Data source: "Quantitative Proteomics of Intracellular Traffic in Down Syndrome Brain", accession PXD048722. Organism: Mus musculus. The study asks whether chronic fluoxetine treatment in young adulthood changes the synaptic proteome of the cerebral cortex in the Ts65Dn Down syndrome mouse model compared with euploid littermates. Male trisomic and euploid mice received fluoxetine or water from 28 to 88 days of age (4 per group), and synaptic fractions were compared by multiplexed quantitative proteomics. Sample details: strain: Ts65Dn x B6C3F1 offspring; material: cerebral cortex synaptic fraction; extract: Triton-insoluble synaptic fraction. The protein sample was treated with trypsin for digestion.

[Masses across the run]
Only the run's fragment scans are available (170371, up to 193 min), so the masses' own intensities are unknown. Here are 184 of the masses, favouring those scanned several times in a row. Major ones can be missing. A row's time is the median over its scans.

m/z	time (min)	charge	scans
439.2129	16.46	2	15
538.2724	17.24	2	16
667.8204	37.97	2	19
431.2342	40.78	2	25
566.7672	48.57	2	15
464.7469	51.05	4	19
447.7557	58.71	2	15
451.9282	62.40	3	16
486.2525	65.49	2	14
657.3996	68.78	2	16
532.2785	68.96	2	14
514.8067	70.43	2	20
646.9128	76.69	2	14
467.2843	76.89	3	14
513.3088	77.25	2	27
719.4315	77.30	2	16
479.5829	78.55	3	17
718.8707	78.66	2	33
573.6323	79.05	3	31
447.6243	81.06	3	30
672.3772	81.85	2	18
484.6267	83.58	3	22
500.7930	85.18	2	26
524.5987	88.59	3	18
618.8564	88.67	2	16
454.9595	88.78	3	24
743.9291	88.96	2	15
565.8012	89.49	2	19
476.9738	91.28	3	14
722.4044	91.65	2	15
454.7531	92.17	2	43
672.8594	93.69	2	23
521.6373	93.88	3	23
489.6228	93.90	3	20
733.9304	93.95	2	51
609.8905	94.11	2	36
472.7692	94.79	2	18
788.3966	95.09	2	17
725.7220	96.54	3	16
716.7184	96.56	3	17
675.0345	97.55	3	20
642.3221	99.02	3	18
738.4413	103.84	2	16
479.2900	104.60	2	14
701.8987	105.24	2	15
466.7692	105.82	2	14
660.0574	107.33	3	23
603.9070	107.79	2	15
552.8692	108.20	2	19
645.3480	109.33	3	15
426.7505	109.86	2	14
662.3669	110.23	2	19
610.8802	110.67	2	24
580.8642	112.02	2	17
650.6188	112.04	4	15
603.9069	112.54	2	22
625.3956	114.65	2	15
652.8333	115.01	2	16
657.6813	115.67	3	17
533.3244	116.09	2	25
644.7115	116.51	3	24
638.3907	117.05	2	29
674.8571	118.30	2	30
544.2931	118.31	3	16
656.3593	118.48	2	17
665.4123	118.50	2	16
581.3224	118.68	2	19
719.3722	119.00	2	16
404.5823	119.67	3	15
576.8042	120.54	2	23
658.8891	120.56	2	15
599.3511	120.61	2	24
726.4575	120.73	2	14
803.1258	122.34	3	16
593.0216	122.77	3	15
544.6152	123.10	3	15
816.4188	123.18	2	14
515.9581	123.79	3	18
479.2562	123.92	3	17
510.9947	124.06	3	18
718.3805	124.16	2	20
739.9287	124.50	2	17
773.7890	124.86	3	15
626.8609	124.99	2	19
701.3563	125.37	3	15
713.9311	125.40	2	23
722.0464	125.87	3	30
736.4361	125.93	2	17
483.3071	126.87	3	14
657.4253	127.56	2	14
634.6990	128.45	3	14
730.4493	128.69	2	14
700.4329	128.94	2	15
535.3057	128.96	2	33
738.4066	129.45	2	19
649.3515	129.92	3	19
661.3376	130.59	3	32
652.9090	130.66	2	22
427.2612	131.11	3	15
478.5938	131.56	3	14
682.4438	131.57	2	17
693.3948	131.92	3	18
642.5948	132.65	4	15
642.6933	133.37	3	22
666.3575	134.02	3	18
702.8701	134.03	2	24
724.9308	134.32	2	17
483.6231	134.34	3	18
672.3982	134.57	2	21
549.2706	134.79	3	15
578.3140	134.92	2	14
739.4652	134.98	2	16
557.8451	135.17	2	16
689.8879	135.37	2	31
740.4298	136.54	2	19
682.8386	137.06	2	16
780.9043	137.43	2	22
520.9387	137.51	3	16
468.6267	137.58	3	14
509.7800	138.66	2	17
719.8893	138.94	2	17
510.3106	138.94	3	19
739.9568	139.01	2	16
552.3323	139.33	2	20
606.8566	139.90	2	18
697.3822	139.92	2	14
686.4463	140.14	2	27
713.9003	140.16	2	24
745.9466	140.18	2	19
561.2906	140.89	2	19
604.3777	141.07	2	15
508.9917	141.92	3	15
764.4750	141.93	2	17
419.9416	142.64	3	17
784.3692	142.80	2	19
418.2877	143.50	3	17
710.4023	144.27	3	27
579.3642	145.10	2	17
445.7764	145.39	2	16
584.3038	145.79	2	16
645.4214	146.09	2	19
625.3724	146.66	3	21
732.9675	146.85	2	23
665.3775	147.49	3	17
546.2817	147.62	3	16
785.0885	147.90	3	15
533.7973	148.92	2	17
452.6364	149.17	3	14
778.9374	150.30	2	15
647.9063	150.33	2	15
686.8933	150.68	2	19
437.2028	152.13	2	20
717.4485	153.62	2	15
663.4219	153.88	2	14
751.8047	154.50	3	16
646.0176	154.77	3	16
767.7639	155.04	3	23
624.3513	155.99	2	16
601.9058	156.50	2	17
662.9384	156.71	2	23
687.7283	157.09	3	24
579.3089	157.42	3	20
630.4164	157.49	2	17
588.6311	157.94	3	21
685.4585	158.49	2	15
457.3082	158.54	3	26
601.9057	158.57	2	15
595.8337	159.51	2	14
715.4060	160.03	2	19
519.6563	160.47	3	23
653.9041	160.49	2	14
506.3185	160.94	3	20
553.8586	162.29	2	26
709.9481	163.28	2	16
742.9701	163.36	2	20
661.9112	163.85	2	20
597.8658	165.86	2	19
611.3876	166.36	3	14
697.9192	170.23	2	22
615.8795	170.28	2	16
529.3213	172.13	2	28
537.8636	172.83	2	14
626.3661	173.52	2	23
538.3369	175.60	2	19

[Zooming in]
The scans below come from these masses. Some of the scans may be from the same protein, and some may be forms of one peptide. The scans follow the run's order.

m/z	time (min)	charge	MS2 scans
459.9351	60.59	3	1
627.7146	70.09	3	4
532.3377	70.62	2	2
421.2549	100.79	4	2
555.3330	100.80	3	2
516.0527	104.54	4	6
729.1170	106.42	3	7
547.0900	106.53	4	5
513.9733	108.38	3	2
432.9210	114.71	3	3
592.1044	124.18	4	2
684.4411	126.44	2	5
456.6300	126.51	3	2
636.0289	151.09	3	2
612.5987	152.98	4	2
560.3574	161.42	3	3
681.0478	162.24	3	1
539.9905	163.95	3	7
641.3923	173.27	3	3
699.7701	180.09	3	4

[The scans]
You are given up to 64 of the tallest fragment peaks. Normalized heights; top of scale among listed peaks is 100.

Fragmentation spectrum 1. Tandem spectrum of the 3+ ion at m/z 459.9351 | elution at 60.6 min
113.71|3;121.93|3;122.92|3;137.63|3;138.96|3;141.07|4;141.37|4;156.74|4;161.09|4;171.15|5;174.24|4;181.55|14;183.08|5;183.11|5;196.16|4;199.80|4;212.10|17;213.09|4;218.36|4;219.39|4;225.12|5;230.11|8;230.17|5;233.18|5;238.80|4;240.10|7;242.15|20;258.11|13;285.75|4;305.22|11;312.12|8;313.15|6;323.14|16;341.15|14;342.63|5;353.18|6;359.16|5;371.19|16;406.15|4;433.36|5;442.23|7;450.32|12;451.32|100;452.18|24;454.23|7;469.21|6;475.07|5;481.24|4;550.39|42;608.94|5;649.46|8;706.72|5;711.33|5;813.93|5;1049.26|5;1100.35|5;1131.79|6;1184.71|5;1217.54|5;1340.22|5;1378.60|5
Top hit: IQEAGTEVVK(+304.21) (prob. 0.99)
Source protein: Malate dehydrogenase, mitochondrial (Mdh2, P08249)
Annotated peaks: 451.32: y1, 550.39: y2, 242.15: b2, 212.10: internal AGT-H2O, 371.19: b3, 258.11: internal QE, 305.22: whole tag, 230.11: internal AGT, 649.46: y3, 442.23: b4, 240.10: internal QE-H2O, 353.18: b3-H2O, 711.33: b7-H2O, 225.12: b2-NH3, 359.16: internal EAGT, 481.24: b5-H2O

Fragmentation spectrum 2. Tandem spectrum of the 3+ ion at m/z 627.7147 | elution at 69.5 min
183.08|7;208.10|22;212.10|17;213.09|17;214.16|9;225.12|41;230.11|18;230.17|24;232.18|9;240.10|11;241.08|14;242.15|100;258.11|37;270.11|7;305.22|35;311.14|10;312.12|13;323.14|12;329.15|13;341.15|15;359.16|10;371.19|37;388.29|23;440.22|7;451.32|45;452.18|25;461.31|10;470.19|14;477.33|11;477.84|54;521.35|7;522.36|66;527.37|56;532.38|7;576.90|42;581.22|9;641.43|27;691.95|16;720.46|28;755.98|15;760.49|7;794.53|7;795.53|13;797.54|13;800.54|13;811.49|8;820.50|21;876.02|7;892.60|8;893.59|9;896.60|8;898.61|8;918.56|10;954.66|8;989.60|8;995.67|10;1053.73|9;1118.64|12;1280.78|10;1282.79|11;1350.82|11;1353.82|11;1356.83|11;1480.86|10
Against scan 1, the neutral mass is about 503.34 Da heavier. The peaks in common include that scan's b2, b3 and y1. Moved by the same mass: that scan's y2 to 1053.73 (y4 here).
Top hit: IQEAGTEVVK(+304.21)AK(+304.21) (prob. 0.99)
Source protein: Malate dehydrogenase, mitochondrial (Mdh2, P08249)
Annotated peaks: 242.15: b2, 522.36: y2, 527.37: y4^2, 477.84: y3^2, 451.32: y1, 576.90: y5^2, 225.12: b2-NH3, 371.19: b3, 258.11: internal QE, 305.22: whole tag, 720.46: y8^2, 641.43: y6^2, 820.50: y10^2, 230.11: internal AGT, 212.10: internal AGT-H2O, 691.95: y7^2, 755.98: y9^2, 329.15: internal QEA, 240.10: internal QE-H2O, 311.14: internal QEA-H2O, 359.16: internal EAGT, 214.16: a2, 1053.73: y4, 811.49: y10-H2O^2, 954.66: y3, 876.02: y11-NH3^2, 532.38: internal VK(+304.21), 760.49: internal EVVK(+304.21)

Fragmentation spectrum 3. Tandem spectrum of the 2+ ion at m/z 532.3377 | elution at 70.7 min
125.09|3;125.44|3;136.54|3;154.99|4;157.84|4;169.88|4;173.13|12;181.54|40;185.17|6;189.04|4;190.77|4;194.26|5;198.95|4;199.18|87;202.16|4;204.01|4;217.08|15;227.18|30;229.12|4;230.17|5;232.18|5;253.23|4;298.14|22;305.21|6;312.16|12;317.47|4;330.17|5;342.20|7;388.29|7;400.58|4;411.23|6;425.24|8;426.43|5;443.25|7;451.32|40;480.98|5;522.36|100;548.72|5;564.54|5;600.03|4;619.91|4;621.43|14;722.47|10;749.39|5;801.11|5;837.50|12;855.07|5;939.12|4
Top hit: LIDTVAK(+304.21) (prob. 0.98)
Source protein: Exocyst complex component 6B (Exoc6b, A6H5Z3)
Annotated peaks: 522.36: y2, 199.18: a2, 451.32: y1, 227.18: b2, 217.08: internal DT, 621.43: y3, 837.50: y5, 312.16: internal IDT-H2O, 722.47: y4, 425.24: b4-H2O, 342.20: b3, 443.25: b4, 305.21: whole tag, 330.17: internal IDT, 229.12: internal ID

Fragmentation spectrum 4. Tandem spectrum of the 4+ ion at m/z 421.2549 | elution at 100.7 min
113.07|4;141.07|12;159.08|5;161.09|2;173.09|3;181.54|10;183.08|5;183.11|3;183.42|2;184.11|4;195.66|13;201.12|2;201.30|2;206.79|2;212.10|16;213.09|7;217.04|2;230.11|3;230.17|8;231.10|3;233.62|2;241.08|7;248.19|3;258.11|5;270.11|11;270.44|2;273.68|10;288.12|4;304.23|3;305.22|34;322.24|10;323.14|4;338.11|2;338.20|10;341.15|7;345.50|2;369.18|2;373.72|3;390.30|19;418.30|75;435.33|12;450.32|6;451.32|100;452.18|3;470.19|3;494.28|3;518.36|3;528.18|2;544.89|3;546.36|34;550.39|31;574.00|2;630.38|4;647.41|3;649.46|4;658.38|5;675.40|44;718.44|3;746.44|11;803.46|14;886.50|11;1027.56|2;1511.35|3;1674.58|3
Relative to scan 1, this peptide measures about 304.21 Da heavier. Recurring here: scan 1's y1, y2 and y3. Shifted by that mass: that scan's b2 to 546.36, b3 to 675.40, b4 to 746.44.
Top hit: (+304.21)-IQEAGTEVVK(+304.21) (prob. 0.99)
Source protein: Malate dehydrogenase, mitochondrial (Mdh2, P08249)
Annotated peaks: 451.32: y1, 418.30: b1, 675.40: b3, 546.36: b2, 305.22: whole tag, 550.39: y2, 390.30: a1, 212.10: internal AGT-H2O, 803.46: b5, 141.07: internal GT-H2O, 270.11: internal GTE-H2O, 746.44: b4, 886.50: b6-H2O, 213.09: internal TE-H2O, 159.08: internal GT, 658.38: b3-NH3, 258.11: internal QE, 649.46: y3, 288.12: internal GTE, 647.41: a3, 718.44: a4, 230.11: internal AGT, 231.10: internal TE, 518.36: a2

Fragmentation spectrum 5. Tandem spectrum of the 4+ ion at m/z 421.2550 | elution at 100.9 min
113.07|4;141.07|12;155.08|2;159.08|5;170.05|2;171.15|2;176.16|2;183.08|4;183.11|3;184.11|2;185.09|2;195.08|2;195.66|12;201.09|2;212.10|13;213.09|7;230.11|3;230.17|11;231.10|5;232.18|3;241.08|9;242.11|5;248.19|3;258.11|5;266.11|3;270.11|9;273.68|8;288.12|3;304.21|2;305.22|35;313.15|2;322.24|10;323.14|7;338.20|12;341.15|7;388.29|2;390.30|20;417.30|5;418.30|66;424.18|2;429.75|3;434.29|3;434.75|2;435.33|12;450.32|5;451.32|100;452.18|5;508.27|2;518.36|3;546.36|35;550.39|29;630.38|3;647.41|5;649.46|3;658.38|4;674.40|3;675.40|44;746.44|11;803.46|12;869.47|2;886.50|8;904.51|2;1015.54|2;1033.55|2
Same precursor as scan 4 and at about the same time. Shared peaks include that scan's b1, b2, b3, b4, b5, y1, y2 and y3.
Top hit: (+304.21)-IQEAGTEVVK(+304.21) (prob. 0.99)
Source protein: Malate dehydrogenase, mitochondrial (Mdh2, P08249)
Annotated peaks: 451.32: y1, 418.30: b1, 675.40: b3, 546.36: b2, 305.22: whole tag, 550.39: y2, 390.30: a1, 212.10: internal AGT-H2O, 141.07: internal GT-H2O, 803.46: b5, 746.44: b4, 270.11: internal GTE-H2O, 886.50: b6-H2O, 213.09: internal TE-H2O, 258.11: internal QE, 159.08: internal GT, 231.10: internal TE, 647.41: a3, 183.08: internal EA-H2O, 658.38: b3-NH3, 434.29: y1-NH3, 230.11: internal AGT, 518.36: a2, 649.46: y3, 288.12: internal GTE, 1015.54: b7-H2O, 904.51: b6, 1033.55: b7, 201.09: internal EA

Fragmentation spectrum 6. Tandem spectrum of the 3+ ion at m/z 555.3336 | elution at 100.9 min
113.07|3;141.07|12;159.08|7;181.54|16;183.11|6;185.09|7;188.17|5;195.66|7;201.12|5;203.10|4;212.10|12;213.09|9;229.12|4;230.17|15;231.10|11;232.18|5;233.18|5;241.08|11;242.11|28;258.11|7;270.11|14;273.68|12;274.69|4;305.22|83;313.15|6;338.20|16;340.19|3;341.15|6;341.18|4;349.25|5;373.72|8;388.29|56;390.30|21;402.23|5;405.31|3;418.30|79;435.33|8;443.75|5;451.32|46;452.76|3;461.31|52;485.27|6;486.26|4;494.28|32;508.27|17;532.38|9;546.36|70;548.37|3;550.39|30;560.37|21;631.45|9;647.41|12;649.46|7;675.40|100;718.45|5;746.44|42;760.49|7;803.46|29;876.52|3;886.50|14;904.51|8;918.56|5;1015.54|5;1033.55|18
Compared with scan 4, this peptide measures about 18.01 Da lighter. The peaks in common include scan 4's b1, b2, b3, b4, b5, y1, y2 and y3.
Top hit: (+304.21)-IQEAGTE(-18.01)VVK(+304.21) (prob. 0.75) or (+304.21)-IQEAGT(-18.01)EVVK(+304.21) (prob. 0.15)
Source protein: Malate dehydrogenase, mitochondrial (Mdh2, P08249)
Annotated peaks (top candidate): 675.40: b3, 305.22: whole tag, 418.30: b1, 546.36: b2, 451.32: y1, 746.44: b4, 550.39: y2, 803.46: b5, 390.30: a1, 270.11: internal GTE(-18.01), 886.50: b6-H2O, 647.41: a3, 141.07: internal GT-H2O, 213.09: internal TE(-18.01), 532.38: y2-H2O, 631.45: y3-H2O, 904.51: b6, 649.46: y3, 159.08: internal GT, 760.49: y4, 258.11: internal QE, 185.09: internal TE(-18.01)-CO, 341.15: internal AGTE(-18.01), 718.45: a4, 1015.54: b7, 918.56: y6, 876.52: a6

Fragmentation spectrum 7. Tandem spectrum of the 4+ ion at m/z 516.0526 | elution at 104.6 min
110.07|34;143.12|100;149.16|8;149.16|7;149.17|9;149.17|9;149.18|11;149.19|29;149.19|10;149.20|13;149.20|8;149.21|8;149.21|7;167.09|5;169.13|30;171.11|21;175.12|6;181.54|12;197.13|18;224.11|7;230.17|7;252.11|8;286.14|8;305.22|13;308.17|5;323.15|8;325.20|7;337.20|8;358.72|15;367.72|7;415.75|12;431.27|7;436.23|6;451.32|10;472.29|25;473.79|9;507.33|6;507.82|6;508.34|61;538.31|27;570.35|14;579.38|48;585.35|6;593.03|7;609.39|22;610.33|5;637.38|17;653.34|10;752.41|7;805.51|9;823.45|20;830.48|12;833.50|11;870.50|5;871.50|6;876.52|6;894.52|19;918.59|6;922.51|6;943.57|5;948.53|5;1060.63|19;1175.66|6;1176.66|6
Top hit: GLDPARVNVPVIGGHAGK(+304.21) (prob. 0.99)
Source protein: Malate dehydrogenase, mitochondrial (Mdh2, P08249)
Annotated peaks: 143.12: a2, 508.34: y2, 579.38: y3, 110.07: imm(H), 169.13: internal VP-CO, 538.31: internal PARVN, 472.29: y7^2, 171.11: b2, 823.45: b8, 894.52: a9, 197.13: internal VP, 637.38: internal PARVNV, 358.72: y4^2, 570.35: y9^2, 305.22: whole tag, 830.48: y6, 415.75: y6^2, 451.32: y1, 252.11: internal GGH, 286.14: b3, 323.15: internal GGHA, 325.20: internal PAR, 922.51: b9, 610.33: b6, 943.57: y7

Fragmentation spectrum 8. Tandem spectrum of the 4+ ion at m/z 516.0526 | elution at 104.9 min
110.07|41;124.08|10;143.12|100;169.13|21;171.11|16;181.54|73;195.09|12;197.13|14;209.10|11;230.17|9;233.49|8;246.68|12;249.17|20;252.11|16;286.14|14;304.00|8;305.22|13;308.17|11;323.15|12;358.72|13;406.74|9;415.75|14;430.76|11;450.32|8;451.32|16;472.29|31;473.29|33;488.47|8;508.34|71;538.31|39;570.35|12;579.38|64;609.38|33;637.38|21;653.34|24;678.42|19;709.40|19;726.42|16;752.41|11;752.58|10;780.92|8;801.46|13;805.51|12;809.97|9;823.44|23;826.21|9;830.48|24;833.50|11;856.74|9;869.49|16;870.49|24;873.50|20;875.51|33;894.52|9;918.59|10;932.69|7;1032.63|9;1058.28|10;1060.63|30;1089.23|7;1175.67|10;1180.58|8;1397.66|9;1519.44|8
Same precursor as scan 7 and at about the same time. The peaks in common include scan 7's y1, y2, y3, y4^2, y6, y6^2, y7^2 and y9^2.
Top hit: GLDPARVNVPVIGGHAGK(+304.21) (prob. 0.99)
Source protein: Malate dehydrogenase, mitochondrial (Mdh2, P08249)
Annotated peaks: 143.12: a2, 508.34: y2, 579.38: y3, 110.07: imm(H), 538.31: internal PARVN, 472.29: y7^2, 830.48: y6, 823.44: b8, 637.38: internal PARVNV, 709.40: b7, 451.32: y1, 171.11: b2, 252.11: internal GGH, 286.14: b3, 415.75: y6^2, 358.72: y4^2, 305.22: whole tag, 570.35: y9^2, 323.15: internal GGHA

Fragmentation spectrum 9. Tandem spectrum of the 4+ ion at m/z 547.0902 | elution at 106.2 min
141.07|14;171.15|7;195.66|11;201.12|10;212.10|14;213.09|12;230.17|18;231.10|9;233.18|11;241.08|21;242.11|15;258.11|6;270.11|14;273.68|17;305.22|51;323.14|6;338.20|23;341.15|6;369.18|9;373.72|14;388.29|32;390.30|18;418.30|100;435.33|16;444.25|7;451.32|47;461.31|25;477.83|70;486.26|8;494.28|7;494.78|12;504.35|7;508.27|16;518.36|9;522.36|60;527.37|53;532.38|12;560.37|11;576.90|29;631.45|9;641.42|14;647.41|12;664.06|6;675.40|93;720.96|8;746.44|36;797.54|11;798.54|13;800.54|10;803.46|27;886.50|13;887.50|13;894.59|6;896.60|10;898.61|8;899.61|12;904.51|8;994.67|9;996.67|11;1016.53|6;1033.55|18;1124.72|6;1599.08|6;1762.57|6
Against scan 2, this peptide measures about 304.21 Da heavier. The peaks in common include scan 2's y1, y2, y3^2, y4^2, y5^2 and y6^2. Shifted by that mass: that scan's b3 to 675.40.
Top hit: (+304.21)-IQEAGTEVVK(+304.21)AK(+304.21) (prob. 0.99)
Source protein: Malate dehydrogenase, mitochondrial (Mdh2, P08249)
Annotated peaks: 418.30: b1, 675.40: b3, 477.83: y3^2, 522.36: y2, 527.37: y4^2, 305.22: whole tag, 451.32: y1, 746.44: b4, 576.90: y5^2, 803.46: b5, 1033.55: b7, 390.30: a1, 641.42: y6^2, 887.50: b6-H2O iso1, 886.50: b6-H2O, 647.41: a3, 532.38: internal VK(+304.21), 213.09: internal TE-H2O, 518.36: a2, 631.45: internal VVK(+304.21), 231.10: internal TE, 904.51: b6, 504.35: y2-H2O, 258.11: internal QE, 1016.53: b7-NH3

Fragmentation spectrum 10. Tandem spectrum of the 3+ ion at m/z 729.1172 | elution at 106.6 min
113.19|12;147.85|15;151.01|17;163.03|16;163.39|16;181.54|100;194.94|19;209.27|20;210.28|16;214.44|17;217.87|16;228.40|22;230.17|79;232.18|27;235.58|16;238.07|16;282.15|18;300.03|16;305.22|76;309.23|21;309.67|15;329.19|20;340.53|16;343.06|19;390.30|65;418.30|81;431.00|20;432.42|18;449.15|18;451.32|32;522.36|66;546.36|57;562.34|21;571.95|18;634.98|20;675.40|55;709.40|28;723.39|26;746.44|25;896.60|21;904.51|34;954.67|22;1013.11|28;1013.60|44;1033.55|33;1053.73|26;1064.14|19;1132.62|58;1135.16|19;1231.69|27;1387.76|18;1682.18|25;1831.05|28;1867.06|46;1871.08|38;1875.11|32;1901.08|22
Same neutral mass as scan 9, at another charge and at about the same time. The peaks in common include scan 9's b1, b3, b4, b6, b7, y1 and y2.
Top hit: (+304.21)-IQEAGTEVVK(+304.21)AK(+304.21) (prob. 0.99)
Source protein: Malate dehydrogenase, mitochondrial (Mdh2, P08249)
Annotated peaks: 418.30: b1, 305.22: whole tag, 522.36: y2, 390.30: a1, 1132.62: b8, 546.36: b2, 675.40: b3, 904.51: b6, 1033.55: b7, 451.32: y1, 1231.69: b9, 1053.73: y4, 746.44: b4, 954.67: y3

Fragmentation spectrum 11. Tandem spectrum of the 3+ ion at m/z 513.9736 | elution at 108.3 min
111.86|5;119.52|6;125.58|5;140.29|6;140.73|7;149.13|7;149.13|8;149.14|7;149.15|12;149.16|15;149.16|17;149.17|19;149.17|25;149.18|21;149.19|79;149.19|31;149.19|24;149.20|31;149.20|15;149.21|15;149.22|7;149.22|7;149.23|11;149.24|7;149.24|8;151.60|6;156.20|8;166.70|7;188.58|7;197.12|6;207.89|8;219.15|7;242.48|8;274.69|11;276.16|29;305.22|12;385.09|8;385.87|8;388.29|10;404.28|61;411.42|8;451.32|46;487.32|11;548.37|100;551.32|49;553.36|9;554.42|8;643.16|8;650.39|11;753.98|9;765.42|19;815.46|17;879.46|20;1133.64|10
Top hit: (+304.21)-VM(+15.99)VDNIPK(+304.21) (prob. 0.99)
Source protein: Exocyst complex component 6B (Exoc6b, A6H5Z3)
Annotated peaks: 548.37: y2, 404.28: b1, 551.32: b2, 451.32: y1, 879.46: b5, 765.42: b4, 815.46: b5-CH4SO, 305.22: whole tag, 650.39: b3, 487.32: b2-CH4SO, 274.69: y2^2

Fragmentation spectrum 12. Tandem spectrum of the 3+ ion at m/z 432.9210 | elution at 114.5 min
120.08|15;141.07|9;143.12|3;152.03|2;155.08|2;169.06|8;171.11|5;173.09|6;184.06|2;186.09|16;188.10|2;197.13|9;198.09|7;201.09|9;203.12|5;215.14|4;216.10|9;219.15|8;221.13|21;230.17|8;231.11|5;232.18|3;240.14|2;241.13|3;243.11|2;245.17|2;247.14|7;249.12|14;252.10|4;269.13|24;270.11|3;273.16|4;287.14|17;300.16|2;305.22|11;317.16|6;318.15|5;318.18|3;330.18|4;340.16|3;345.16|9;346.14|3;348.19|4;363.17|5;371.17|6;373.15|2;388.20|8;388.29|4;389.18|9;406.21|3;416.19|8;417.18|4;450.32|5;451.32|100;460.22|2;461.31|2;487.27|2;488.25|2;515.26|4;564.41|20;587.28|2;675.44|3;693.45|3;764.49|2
Top hit: ANTFVAELK(+304.21) (prob. 0.99)
Source protein: Malate dehydrogenase, mitochondrial (Mdh2, P08249)
Annotated peaks: 451.32: y1, 269.13: b3-H2O, 221.13: internal TF-CO, 564.41: y2, 287.14: b3, 186.09: b2, 120.08: imm(F), 249.12: internal TF, 305.22: whole tag, 201.09: internal AE, 345.16: internal NTF-H2O, 216.10: internal NT, 219.15: internal FV-CO, 416.19: b4-H2O, 169.06: b2-NH3, 198.09: internal NT-H2O, 247.14: internal FV, 173.09: internal AE-CO, 171.11: internal VA, 231.11: internal TF-H2O, 363.17: internal NTF, 515.26: b5-H2O, 330.18: internal TFV-H2O, 348.19: internal TFV, 417.18: b4-NH3, 675.44: y3-H2O, 143.12: internal VA-CO, 318.18: internal FVA, 270.11: b3-NH3, 693.45: y3, 764.49: y4, 188.10: internal NT-CO, 300.16: internal VAE, 587.28: b6-NH3

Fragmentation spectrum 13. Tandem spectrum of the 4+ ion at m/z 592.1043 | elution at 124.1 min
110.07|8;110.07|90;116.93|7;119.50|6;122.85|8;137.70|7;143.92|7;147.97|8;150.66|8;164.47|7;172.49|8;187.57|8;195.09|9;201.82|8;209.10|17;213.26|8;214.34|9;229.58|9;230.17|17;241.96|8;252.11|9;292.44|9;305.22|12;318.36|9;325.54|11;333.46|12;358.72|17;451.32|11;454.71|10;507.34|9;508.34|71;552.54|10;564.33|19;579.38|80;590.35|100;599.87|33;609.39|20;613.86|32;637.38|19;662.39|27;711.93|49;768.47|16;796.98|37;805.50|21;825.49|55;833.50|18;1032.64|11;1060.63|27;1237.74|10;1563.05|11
Compared with scan 7, this peptide measures about 304.21 Da heavier. The peaks in common include scan 7's y1, y2, y3 and y4^2. Shifted by that mass: scan 7's b3 to 590.35.
Top hit: (+304.21)-GLDPARVNVPVIGGHAGK(+304.21) (prob. 0.99)
Source protein: Malate dehydrogenase, mitochondrial (Mdh2, P08249)
Annotated peaks: 590.35: b3, 110.07: imm(H), 579.38: y3, 508.34: y2, 825.49: b14^2, 711.93: b11^2, 796.98: b13^2, 613.86: b9^2, 662.39: b10^2, 637.38: internal PARVNV, 564.33: b8^2, 358.72: y4^2, 209.10: internal HA, 768.47: b12^2, 305.22: whole tag, 451.32: y1, 252.11: internal GGH, 195.09: internal GH

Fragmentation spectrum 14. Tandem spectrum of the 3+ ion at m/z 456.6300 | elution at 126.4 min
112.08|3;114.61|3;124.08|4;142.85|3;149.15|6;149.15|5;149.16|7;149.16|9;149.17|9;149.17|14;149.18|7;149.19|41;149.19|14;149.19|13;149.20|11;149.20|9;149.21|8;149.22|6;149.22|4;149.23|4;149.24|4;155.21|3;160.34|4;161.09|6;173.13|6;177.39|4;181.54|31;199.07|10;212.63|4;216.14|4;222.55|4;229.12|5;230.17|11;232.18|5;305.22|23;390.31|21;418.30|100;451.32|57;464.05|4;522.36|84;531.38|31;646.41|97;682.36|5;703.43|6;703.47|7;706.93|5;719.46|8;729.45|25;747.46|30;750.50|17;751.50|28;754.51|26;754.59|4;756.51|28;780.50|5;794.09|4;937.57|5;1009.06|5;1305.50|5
Relative to scan 3, this peptide measures about 304.21 Da heavier. Shared peaks include scan 3's y1 and y2. Shifted by that mass: scan 3's b2 to 531.38, b3 to 646.41, b4 to 747.46.
Top hit: (+304.21)-LIDTVAK(+304.21) (prob. 0.98)
Source protein: Exocyst complex component 6B (Exoc6b, A6H5Z3)
Annotated peaks: 418.30: b1, 646.41: b3, 522.36: y2, 451.32: y1, 531.38: b2, 747.46: b4, 729.45: b4-H2O, 305.22: whole tag, 390.31: a1, 719.46: a4, 229.12: internal ID

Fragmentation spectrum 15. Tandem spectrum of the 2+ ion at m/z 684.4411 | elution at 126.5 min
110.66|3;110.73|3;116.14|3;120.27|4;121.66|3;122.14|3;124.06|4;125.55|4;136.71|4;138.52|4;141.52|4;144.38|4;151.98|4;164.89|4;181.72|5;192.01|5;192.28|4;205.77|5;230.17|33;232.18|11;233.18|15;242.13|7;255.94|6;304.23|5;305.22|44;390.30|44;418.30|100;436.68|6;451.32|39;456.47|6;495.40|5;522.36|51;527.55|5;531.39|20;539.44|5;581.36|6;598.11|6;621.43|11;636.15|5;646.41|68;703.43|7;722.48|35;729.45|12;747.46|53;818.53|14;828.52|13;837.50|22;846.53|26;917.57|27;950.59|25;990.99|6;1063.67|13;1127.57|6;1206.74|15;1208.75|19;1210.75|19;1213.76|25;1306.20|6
Same neutral mass as scan 14, in a different charge state and at about the same time. Recurring here: scan 14's b1, b2, b3, b4, y1 and y2.
Top hit: (+304.21)-LIDTVAK(+304.21) (prob. 0.99)
Source protein: Exocyst complex component 6B (Exoc6b, A6H5Z3)
Annotated peaks: 418.30: b1, 646.41: b3, 747.46: b4, 522.36: y2, 390.30: a1, 305.22: whole tag, 451.32: y1, 722.48: y4, 917.57: b6, 846.53: b5, 950.59: y6, 837.50: y5, 531.39: b2, 818.53: a5, 828.52: b5-H2O, 729.45: b4-H2O, 621.43: y3

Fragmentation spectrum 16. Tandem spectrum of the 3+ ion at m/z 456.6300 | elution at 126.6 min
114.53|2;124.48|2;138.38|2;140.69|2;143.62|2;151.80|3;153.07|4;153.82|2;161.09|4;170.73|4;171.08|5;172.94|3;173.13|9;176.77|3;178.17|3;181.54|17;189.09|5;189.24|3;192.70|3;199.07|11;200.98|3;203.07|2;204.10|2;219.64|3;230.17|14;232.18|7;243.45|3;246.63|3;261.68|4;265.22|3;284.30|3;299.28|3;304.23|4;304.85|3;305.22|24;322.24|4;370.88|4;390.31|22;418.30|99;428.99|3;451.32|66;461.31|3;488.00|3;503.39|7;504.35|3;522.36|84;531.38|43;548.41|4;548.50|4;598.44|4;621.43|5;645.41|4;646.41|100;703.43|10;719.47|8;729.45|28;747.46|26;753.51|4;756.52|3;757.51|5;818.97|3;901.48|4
The same precursor as scan 14 and at about the same time. Shared peaks include scan 14's b1, b2, b3, b4, y1 and y2.
Top hit: (+304.21)-LIDTVAK(+304.21) (prob. 0.95)
Source protein: Exocyst complex component 6B (Exoc6b, A6H5Z3)
Annotated peaks: 646.41: b3, 418.30: b1, 522.36: y2, 451.32: y1, 531.38: b2, 729.45: b4-H2O, 747.46: b4, 305.22: whole tag, 390.31: a1, 719.47: a4, 503.39: a2, 621.43: y3, 261.68: y2^2, 504.35: y2-H2O

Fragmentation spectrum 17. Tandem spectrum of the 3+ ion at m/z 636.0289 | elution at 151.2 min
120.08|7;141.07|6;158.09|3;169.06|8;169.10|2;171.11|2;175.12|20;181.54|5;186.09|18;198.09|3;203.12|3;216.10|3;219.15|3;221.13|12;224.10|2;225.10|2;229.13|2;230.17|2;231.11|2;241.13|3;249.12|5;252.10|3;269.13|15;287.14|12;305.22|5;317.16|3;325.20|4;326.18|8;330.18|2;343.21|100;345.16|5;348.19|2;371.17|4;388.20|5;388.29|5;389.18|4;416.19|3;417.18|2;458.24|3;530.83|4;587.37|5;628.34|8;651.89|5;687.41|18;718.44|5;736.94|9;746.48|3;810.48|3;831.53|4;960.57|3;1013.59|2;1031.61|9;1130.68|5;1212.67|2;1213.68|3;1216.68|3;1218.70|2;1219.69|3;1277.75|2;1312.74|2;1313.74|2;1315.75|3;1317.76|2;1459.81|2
Top hit: ANTFVAELK(+304.21)GLDPAR (prob. 0.99)
Source protein: Malate dehydrogenase, mitochondrial (Mdh2, P08249)
Annotated peaks: 343.21: y3, 175.12: y1, 186.09: b2, 687.41: y10^2, 269.13: b3-H2O, 221.13: internal TF-CO, 287.14: b3, 736.94: y11^2, 169.06: b2-NH3, 628.34: y6, 326.18: y3-NH3, 120.08: imm(F), 305.22: whole tag, 249.12: internal TF, 651.89: y9^2, 587.37: y8^2, 718.44: internal K(+304.21)GLD, 530.83: y7^2, 325.20: y3-H2O, 458.24: y4, 158.09: a2, 746.48: internal AELK(+304.21), 216.10: internal NT, 810.48: y12^2, 416.19: b4-H2O, 198.09: internal NT-H2O, 171.11: internal VA, 169.10: internal PA, 231.11: internal TF-H2O, 1317.76: b10-H2O, 330.18: internal TFV-H2O, 417.18: b4-NH3, 348.19: internal TFV, 229.13: y2-NH3

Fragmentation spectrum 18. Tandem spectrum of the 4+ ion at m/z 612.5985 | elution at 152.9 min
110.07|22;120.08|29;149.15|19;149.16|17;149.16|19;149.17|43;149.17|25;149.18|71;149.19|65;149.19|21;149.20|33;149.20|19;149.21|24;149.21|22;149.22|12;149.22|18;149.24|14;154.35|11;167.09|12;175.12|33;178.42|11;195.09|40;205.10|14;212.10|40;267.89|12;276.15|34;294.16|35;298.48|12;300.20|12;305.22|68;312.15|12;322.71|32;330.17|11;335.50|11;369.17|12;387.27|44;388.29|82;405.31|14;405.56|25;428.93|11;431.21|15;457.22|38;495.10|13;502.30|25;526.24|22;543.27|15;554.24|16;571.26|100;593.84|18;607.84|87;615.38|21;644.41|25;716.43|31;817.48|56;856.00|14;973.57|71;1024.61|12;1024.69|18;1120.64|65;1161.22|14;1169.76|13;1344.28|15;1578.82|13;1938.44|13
Top hit: HGVYNPNK(+304.21)IFGVTTLDIVR (prob. 0.99)
Source protein: Malate dehydrogenase, mitochondrial (Mdh2, P08249)
Annotated peaks: 571.26: b5, 607.84: b8^2, 973.57: y9, 305.22: whole tag, 1120.64: y10, 817.48: y7, 387.27: y3, 195.09: b2, 212.10: internal NP, 457.22: b4, 294.16: b3, 276.15: b3-H2O, 175.12: y1, 716.43: y6, 120.08: imm(F), 502.30: y4, 644.41: internal PNK(+304.21), 405.56: b8^3, 110.07: imm(H), 615.38: y5, 554.24: b5-NH3, 543.27: a5, 431.21: internal TTLD, 205.10: internal FG, 167.09: a2, 330.17: internal TLD

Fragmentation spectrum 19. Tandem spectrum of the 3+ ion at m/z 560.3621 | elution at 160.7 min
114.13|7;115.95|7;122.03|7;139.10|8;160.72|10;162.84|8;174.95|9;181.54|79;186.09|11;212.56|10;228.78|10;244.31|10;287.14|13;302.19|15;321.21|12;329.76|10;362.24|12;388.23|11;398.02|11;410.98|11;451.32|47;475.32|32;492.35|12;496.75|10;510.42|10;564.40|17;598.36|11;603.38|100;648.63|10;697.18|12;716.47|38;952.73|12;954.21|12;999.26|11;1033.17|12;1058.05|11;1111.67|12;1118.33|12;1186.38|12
Top hit: (+304.21)-GLQILGQTLK(+304.21) (prob. 0.99)
Source protein: Potassium voltage-gated channel subfamily A member 1 (Kcna1, P16388) (or a close relative)
Annotated peaks: 603.38: b3, 451.32: y1, 716.47: b4, 475.32: b2, 564.40: y2, 287.14: internal GQT, 362.24: b1

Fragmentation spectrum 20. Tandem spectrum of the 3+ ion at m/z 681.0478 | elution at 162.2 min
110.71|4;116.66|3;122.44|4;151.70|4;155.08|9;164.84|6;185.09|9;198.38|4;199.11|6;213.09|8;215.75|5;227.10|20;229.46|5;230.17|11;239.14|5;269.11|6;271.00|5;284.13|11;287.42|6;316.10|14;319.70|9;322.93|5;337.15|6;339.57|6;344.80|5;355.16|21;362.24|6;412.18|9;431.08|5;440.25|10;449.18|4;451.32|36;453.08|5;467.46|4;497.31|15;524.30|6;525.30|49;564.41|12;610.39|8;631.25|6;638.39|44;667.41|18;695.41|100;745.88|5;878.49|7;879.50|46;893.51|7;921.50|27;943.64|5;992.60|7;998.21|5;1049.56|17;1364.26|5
Top hit: (+304.21)-GYLGPEQLPDCLK(+304.21) (prob. 0.99)
Source protein: Malate dehydrogenase, mitochondrial (Mdh2, P08249)
Annotated peaks: 695.41: b4, 525.30: b2, 879.50: y5, 638.39: b3, 451.32: y1, 921.50: b6, 355.16: internal PEQ, 227.10: internal PE, 667.41: y3, 1049.56: b7, 497.31: a2, 316.10: internal PDC, 564.41: y2, 284.13: internal GPE, 440.25: y5^2, 412.18: internal GPEQ, 155.08: internal GP, 185.09: internal PD-CO, 610.39: a3, 213.09: internal PD, 893.51: a6, 199.11: internal PE-CO, 362.24: b1, 337.15: internal PEQ-H2O

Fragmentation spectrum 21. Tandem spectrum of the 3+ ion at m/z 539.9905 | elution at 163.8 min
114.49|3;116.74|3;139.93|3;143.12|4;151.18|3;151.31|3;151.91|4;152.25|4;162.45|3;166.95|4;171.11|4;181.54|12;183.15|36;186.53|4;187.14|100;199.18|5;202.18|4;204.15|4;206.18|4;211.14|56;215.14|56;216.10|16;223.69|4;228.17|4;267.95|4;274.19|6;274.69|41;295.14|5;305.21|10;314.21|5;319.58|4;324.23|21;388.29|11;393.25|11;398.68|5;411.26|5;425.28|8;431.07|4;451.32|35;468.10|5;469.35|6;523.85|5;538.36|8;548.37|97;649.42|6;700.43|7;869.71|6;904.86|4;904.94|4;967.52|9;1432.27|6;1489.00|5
Top hit: TIIPLISQCTPK(+304.21) (prob. 0.99)
Source protein: Malate dehydrogenase, mitochondrial (Mdh2, P08249)
Annotated peaks: 187.14: a2, 548.37: y2, 211.14: internal IP, 215.14: b2, 274.69: y2^2, 183.15: internal IP-CO, 451.32: y1, 324.23: internal IIP, 216.10: internal SQ, 305.21: whole tag, 967.52: y6, 538.36: b5, 425.28: b4, 649.42: y3, 314.21: internal LIS, 411.26: internal PLIS

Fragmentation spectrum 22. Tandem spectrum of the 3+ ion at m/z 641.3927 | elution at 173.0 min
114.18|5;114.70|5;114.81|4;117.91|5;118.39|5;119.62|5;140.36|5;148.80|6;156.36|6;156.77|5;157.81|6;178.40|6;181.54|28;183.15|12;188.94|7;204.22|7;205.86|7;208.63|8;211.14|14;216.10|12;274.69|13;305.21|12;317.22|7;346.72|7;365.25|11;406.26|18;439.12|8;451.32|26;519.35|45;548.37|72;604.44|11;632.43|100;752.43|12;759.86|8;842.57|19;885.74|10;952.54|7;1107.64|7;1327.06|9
Compared with scan 21, the neutral mass is about 304.21 Da heavier. Recurring here: that scan's y1, y2 and y2^2. Moved by the same mass: scan 21's b2 to 519.35, b5 to 842.57.
Top hit: (+304.21)-TIIPLISQCTPK(+304.21) (prob. 0.99)
Source protein: Malate dehydrogenase, mitochondrial (Mdh2, P08249)
Annotated peaks: 632.43: b3, 548.37: y2, 519.35: b2, 451.32: y1, 842.57: b5, 406.26: b1, 211.14: internal IP, 274.69: y2^2, 216.10: internal SQ, 752.43: y4, 305.21: whole tag, 183.15: internal IP-CO, 604.44: a3

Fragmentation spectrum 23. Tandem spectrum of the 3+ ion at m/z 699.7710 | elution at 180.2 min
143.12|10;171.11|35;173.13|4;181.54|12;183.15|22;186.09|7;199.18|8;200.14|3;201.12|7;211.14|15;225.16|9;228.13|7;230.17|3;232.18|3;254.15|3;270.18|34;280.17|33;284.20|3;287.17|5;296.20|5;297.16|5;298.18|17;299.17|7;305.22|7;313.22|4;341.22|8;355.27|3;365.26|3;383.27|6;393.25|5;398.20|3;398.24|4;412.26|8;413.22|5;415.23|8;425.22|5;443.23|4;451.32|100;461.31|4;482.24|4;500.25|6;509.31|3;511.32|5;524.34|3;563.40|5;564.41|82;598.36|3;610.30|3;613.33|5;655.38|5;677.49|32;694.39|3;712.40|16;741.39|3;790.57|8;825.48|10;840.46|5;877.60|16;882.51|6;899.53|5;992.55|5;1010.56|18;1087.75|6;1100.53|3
Top hit: VAVLGASGGIGQPLSLLLK(+304.21) (prob. 0.99)
Source protein: Malate dehydrogenase, mitochondrial (Mdh2, P08249)
Annotated peaks: 451.32: y1, 564.41: y2, 171.11: b2, 270.18: b3, 280.17: internal PLS-H2O, 677.49: y3, 183.15: internal PL-CO, 1010.56: b12, 298.18: internal PLS, 877.60: y5, 712.40: b9, 211.14: internal PL, 143.12: a2, 825.48: b10, 341.22: internal AVLG, 790.57: y4, 201.12: internal LS, 186.09: internal GQ, 305.22: whole tag, 228.13: internal GGI, 299.17: internal IGQ, 1087.75: y7, 383.27: b4, 882.51: b11, 992.55: b12-H2O, 511.32: b6, 655.38: b8, 173.13: internal LS-CO, 598.36: b7, 694.39: b9-H2O, 365.26: b4-H2O, 284.20: internal AVL, 355.27: a4, 524.34: internal PLSLL

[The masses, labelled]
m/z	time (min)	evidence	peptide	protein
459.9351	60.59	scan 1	IQEAGTEVVK(+304.21)	Mdh2
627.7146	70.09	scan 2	IQEAGTEVVK(+304.21)AK(+304.21)	Mdh2
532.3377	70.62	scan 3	LIDTVAK(+304.21)	Exoc6b
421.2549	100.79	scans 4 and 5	(+304.21)-IQEAGTEVVK(+304.21)	Mdh2
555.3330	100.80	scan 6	(+304.21)-IQEAGTE(-18.01)VVK(+304.21) (site uncertain)	Mdh2
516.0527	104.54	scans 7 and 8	GLDPARVNVPVIGGHAGK(+304.21)	Mdh2
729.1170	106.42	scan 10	(+304.21)-IQEAGTEVVK(+304.21)AK(+304.21)	Mdh2
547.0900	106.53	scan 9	(+304.21)-IQEAGTEVVK(+304.21)AK(+304.21)	Mdh2
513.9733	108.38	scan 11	(+304.21)-VM(+15.99)VDNIPK(+304.21)	Exoc6b
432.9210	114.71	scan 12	ANTFVAELK(+304.21)	Mdh2
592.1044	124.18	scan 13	(+304.21)-GLDPARVNVPVIGGHAGK(+304.21)	Mdh2
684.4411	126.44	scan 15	(+304.21)-LIDTVAK(+304.21)	Exoc6b
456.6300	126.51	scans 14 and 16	(+304.21)-LIDTVAK(+304.21)	Exoc6b
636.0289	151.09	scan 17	ANTFVAELK(+304.21)GLDPAR	Mdh2
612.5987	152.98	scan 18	HGVYNPNK(+304.21)IFGVTTLDIVR	Mdh2
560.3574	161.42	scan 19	(+304.21)-GLQILGQTLK(+304.21)	Kcna1 (or a close relative)
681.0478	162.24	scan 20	(+304.21)-GYLGPEQLPDCLK(+304.21)	Mdh2
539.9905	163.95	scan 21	TIIPLISQCTPK(+304.21)	Mdh2
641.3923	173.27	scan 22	(+304.21)-TIIPLISQCTPK(+304.21)	Mdh2
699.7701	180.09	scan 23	VAVLGASGGIGQPLSLLLK(+304.21)	Mdh2

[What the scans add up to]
- Scans 1, 2, 4, 5, 6, 7, 8, 9, 10, 12, 13, 17, 18, 20, 21, 22 and 23: 9 peptides of Malate dehydrogenase, mitochondrial (Mdh2, P08249). These scans cover residues 27-45, 79-91, 158-215 and 230-241 of its 338 residues.
- Scans 3, 11, 14, 15 and 16: 2 peptides of Exocyst complex component 6B (Exoc6b, A6H5Z3). These scans cover residues 181-188 and 793-799 of its 810 residues.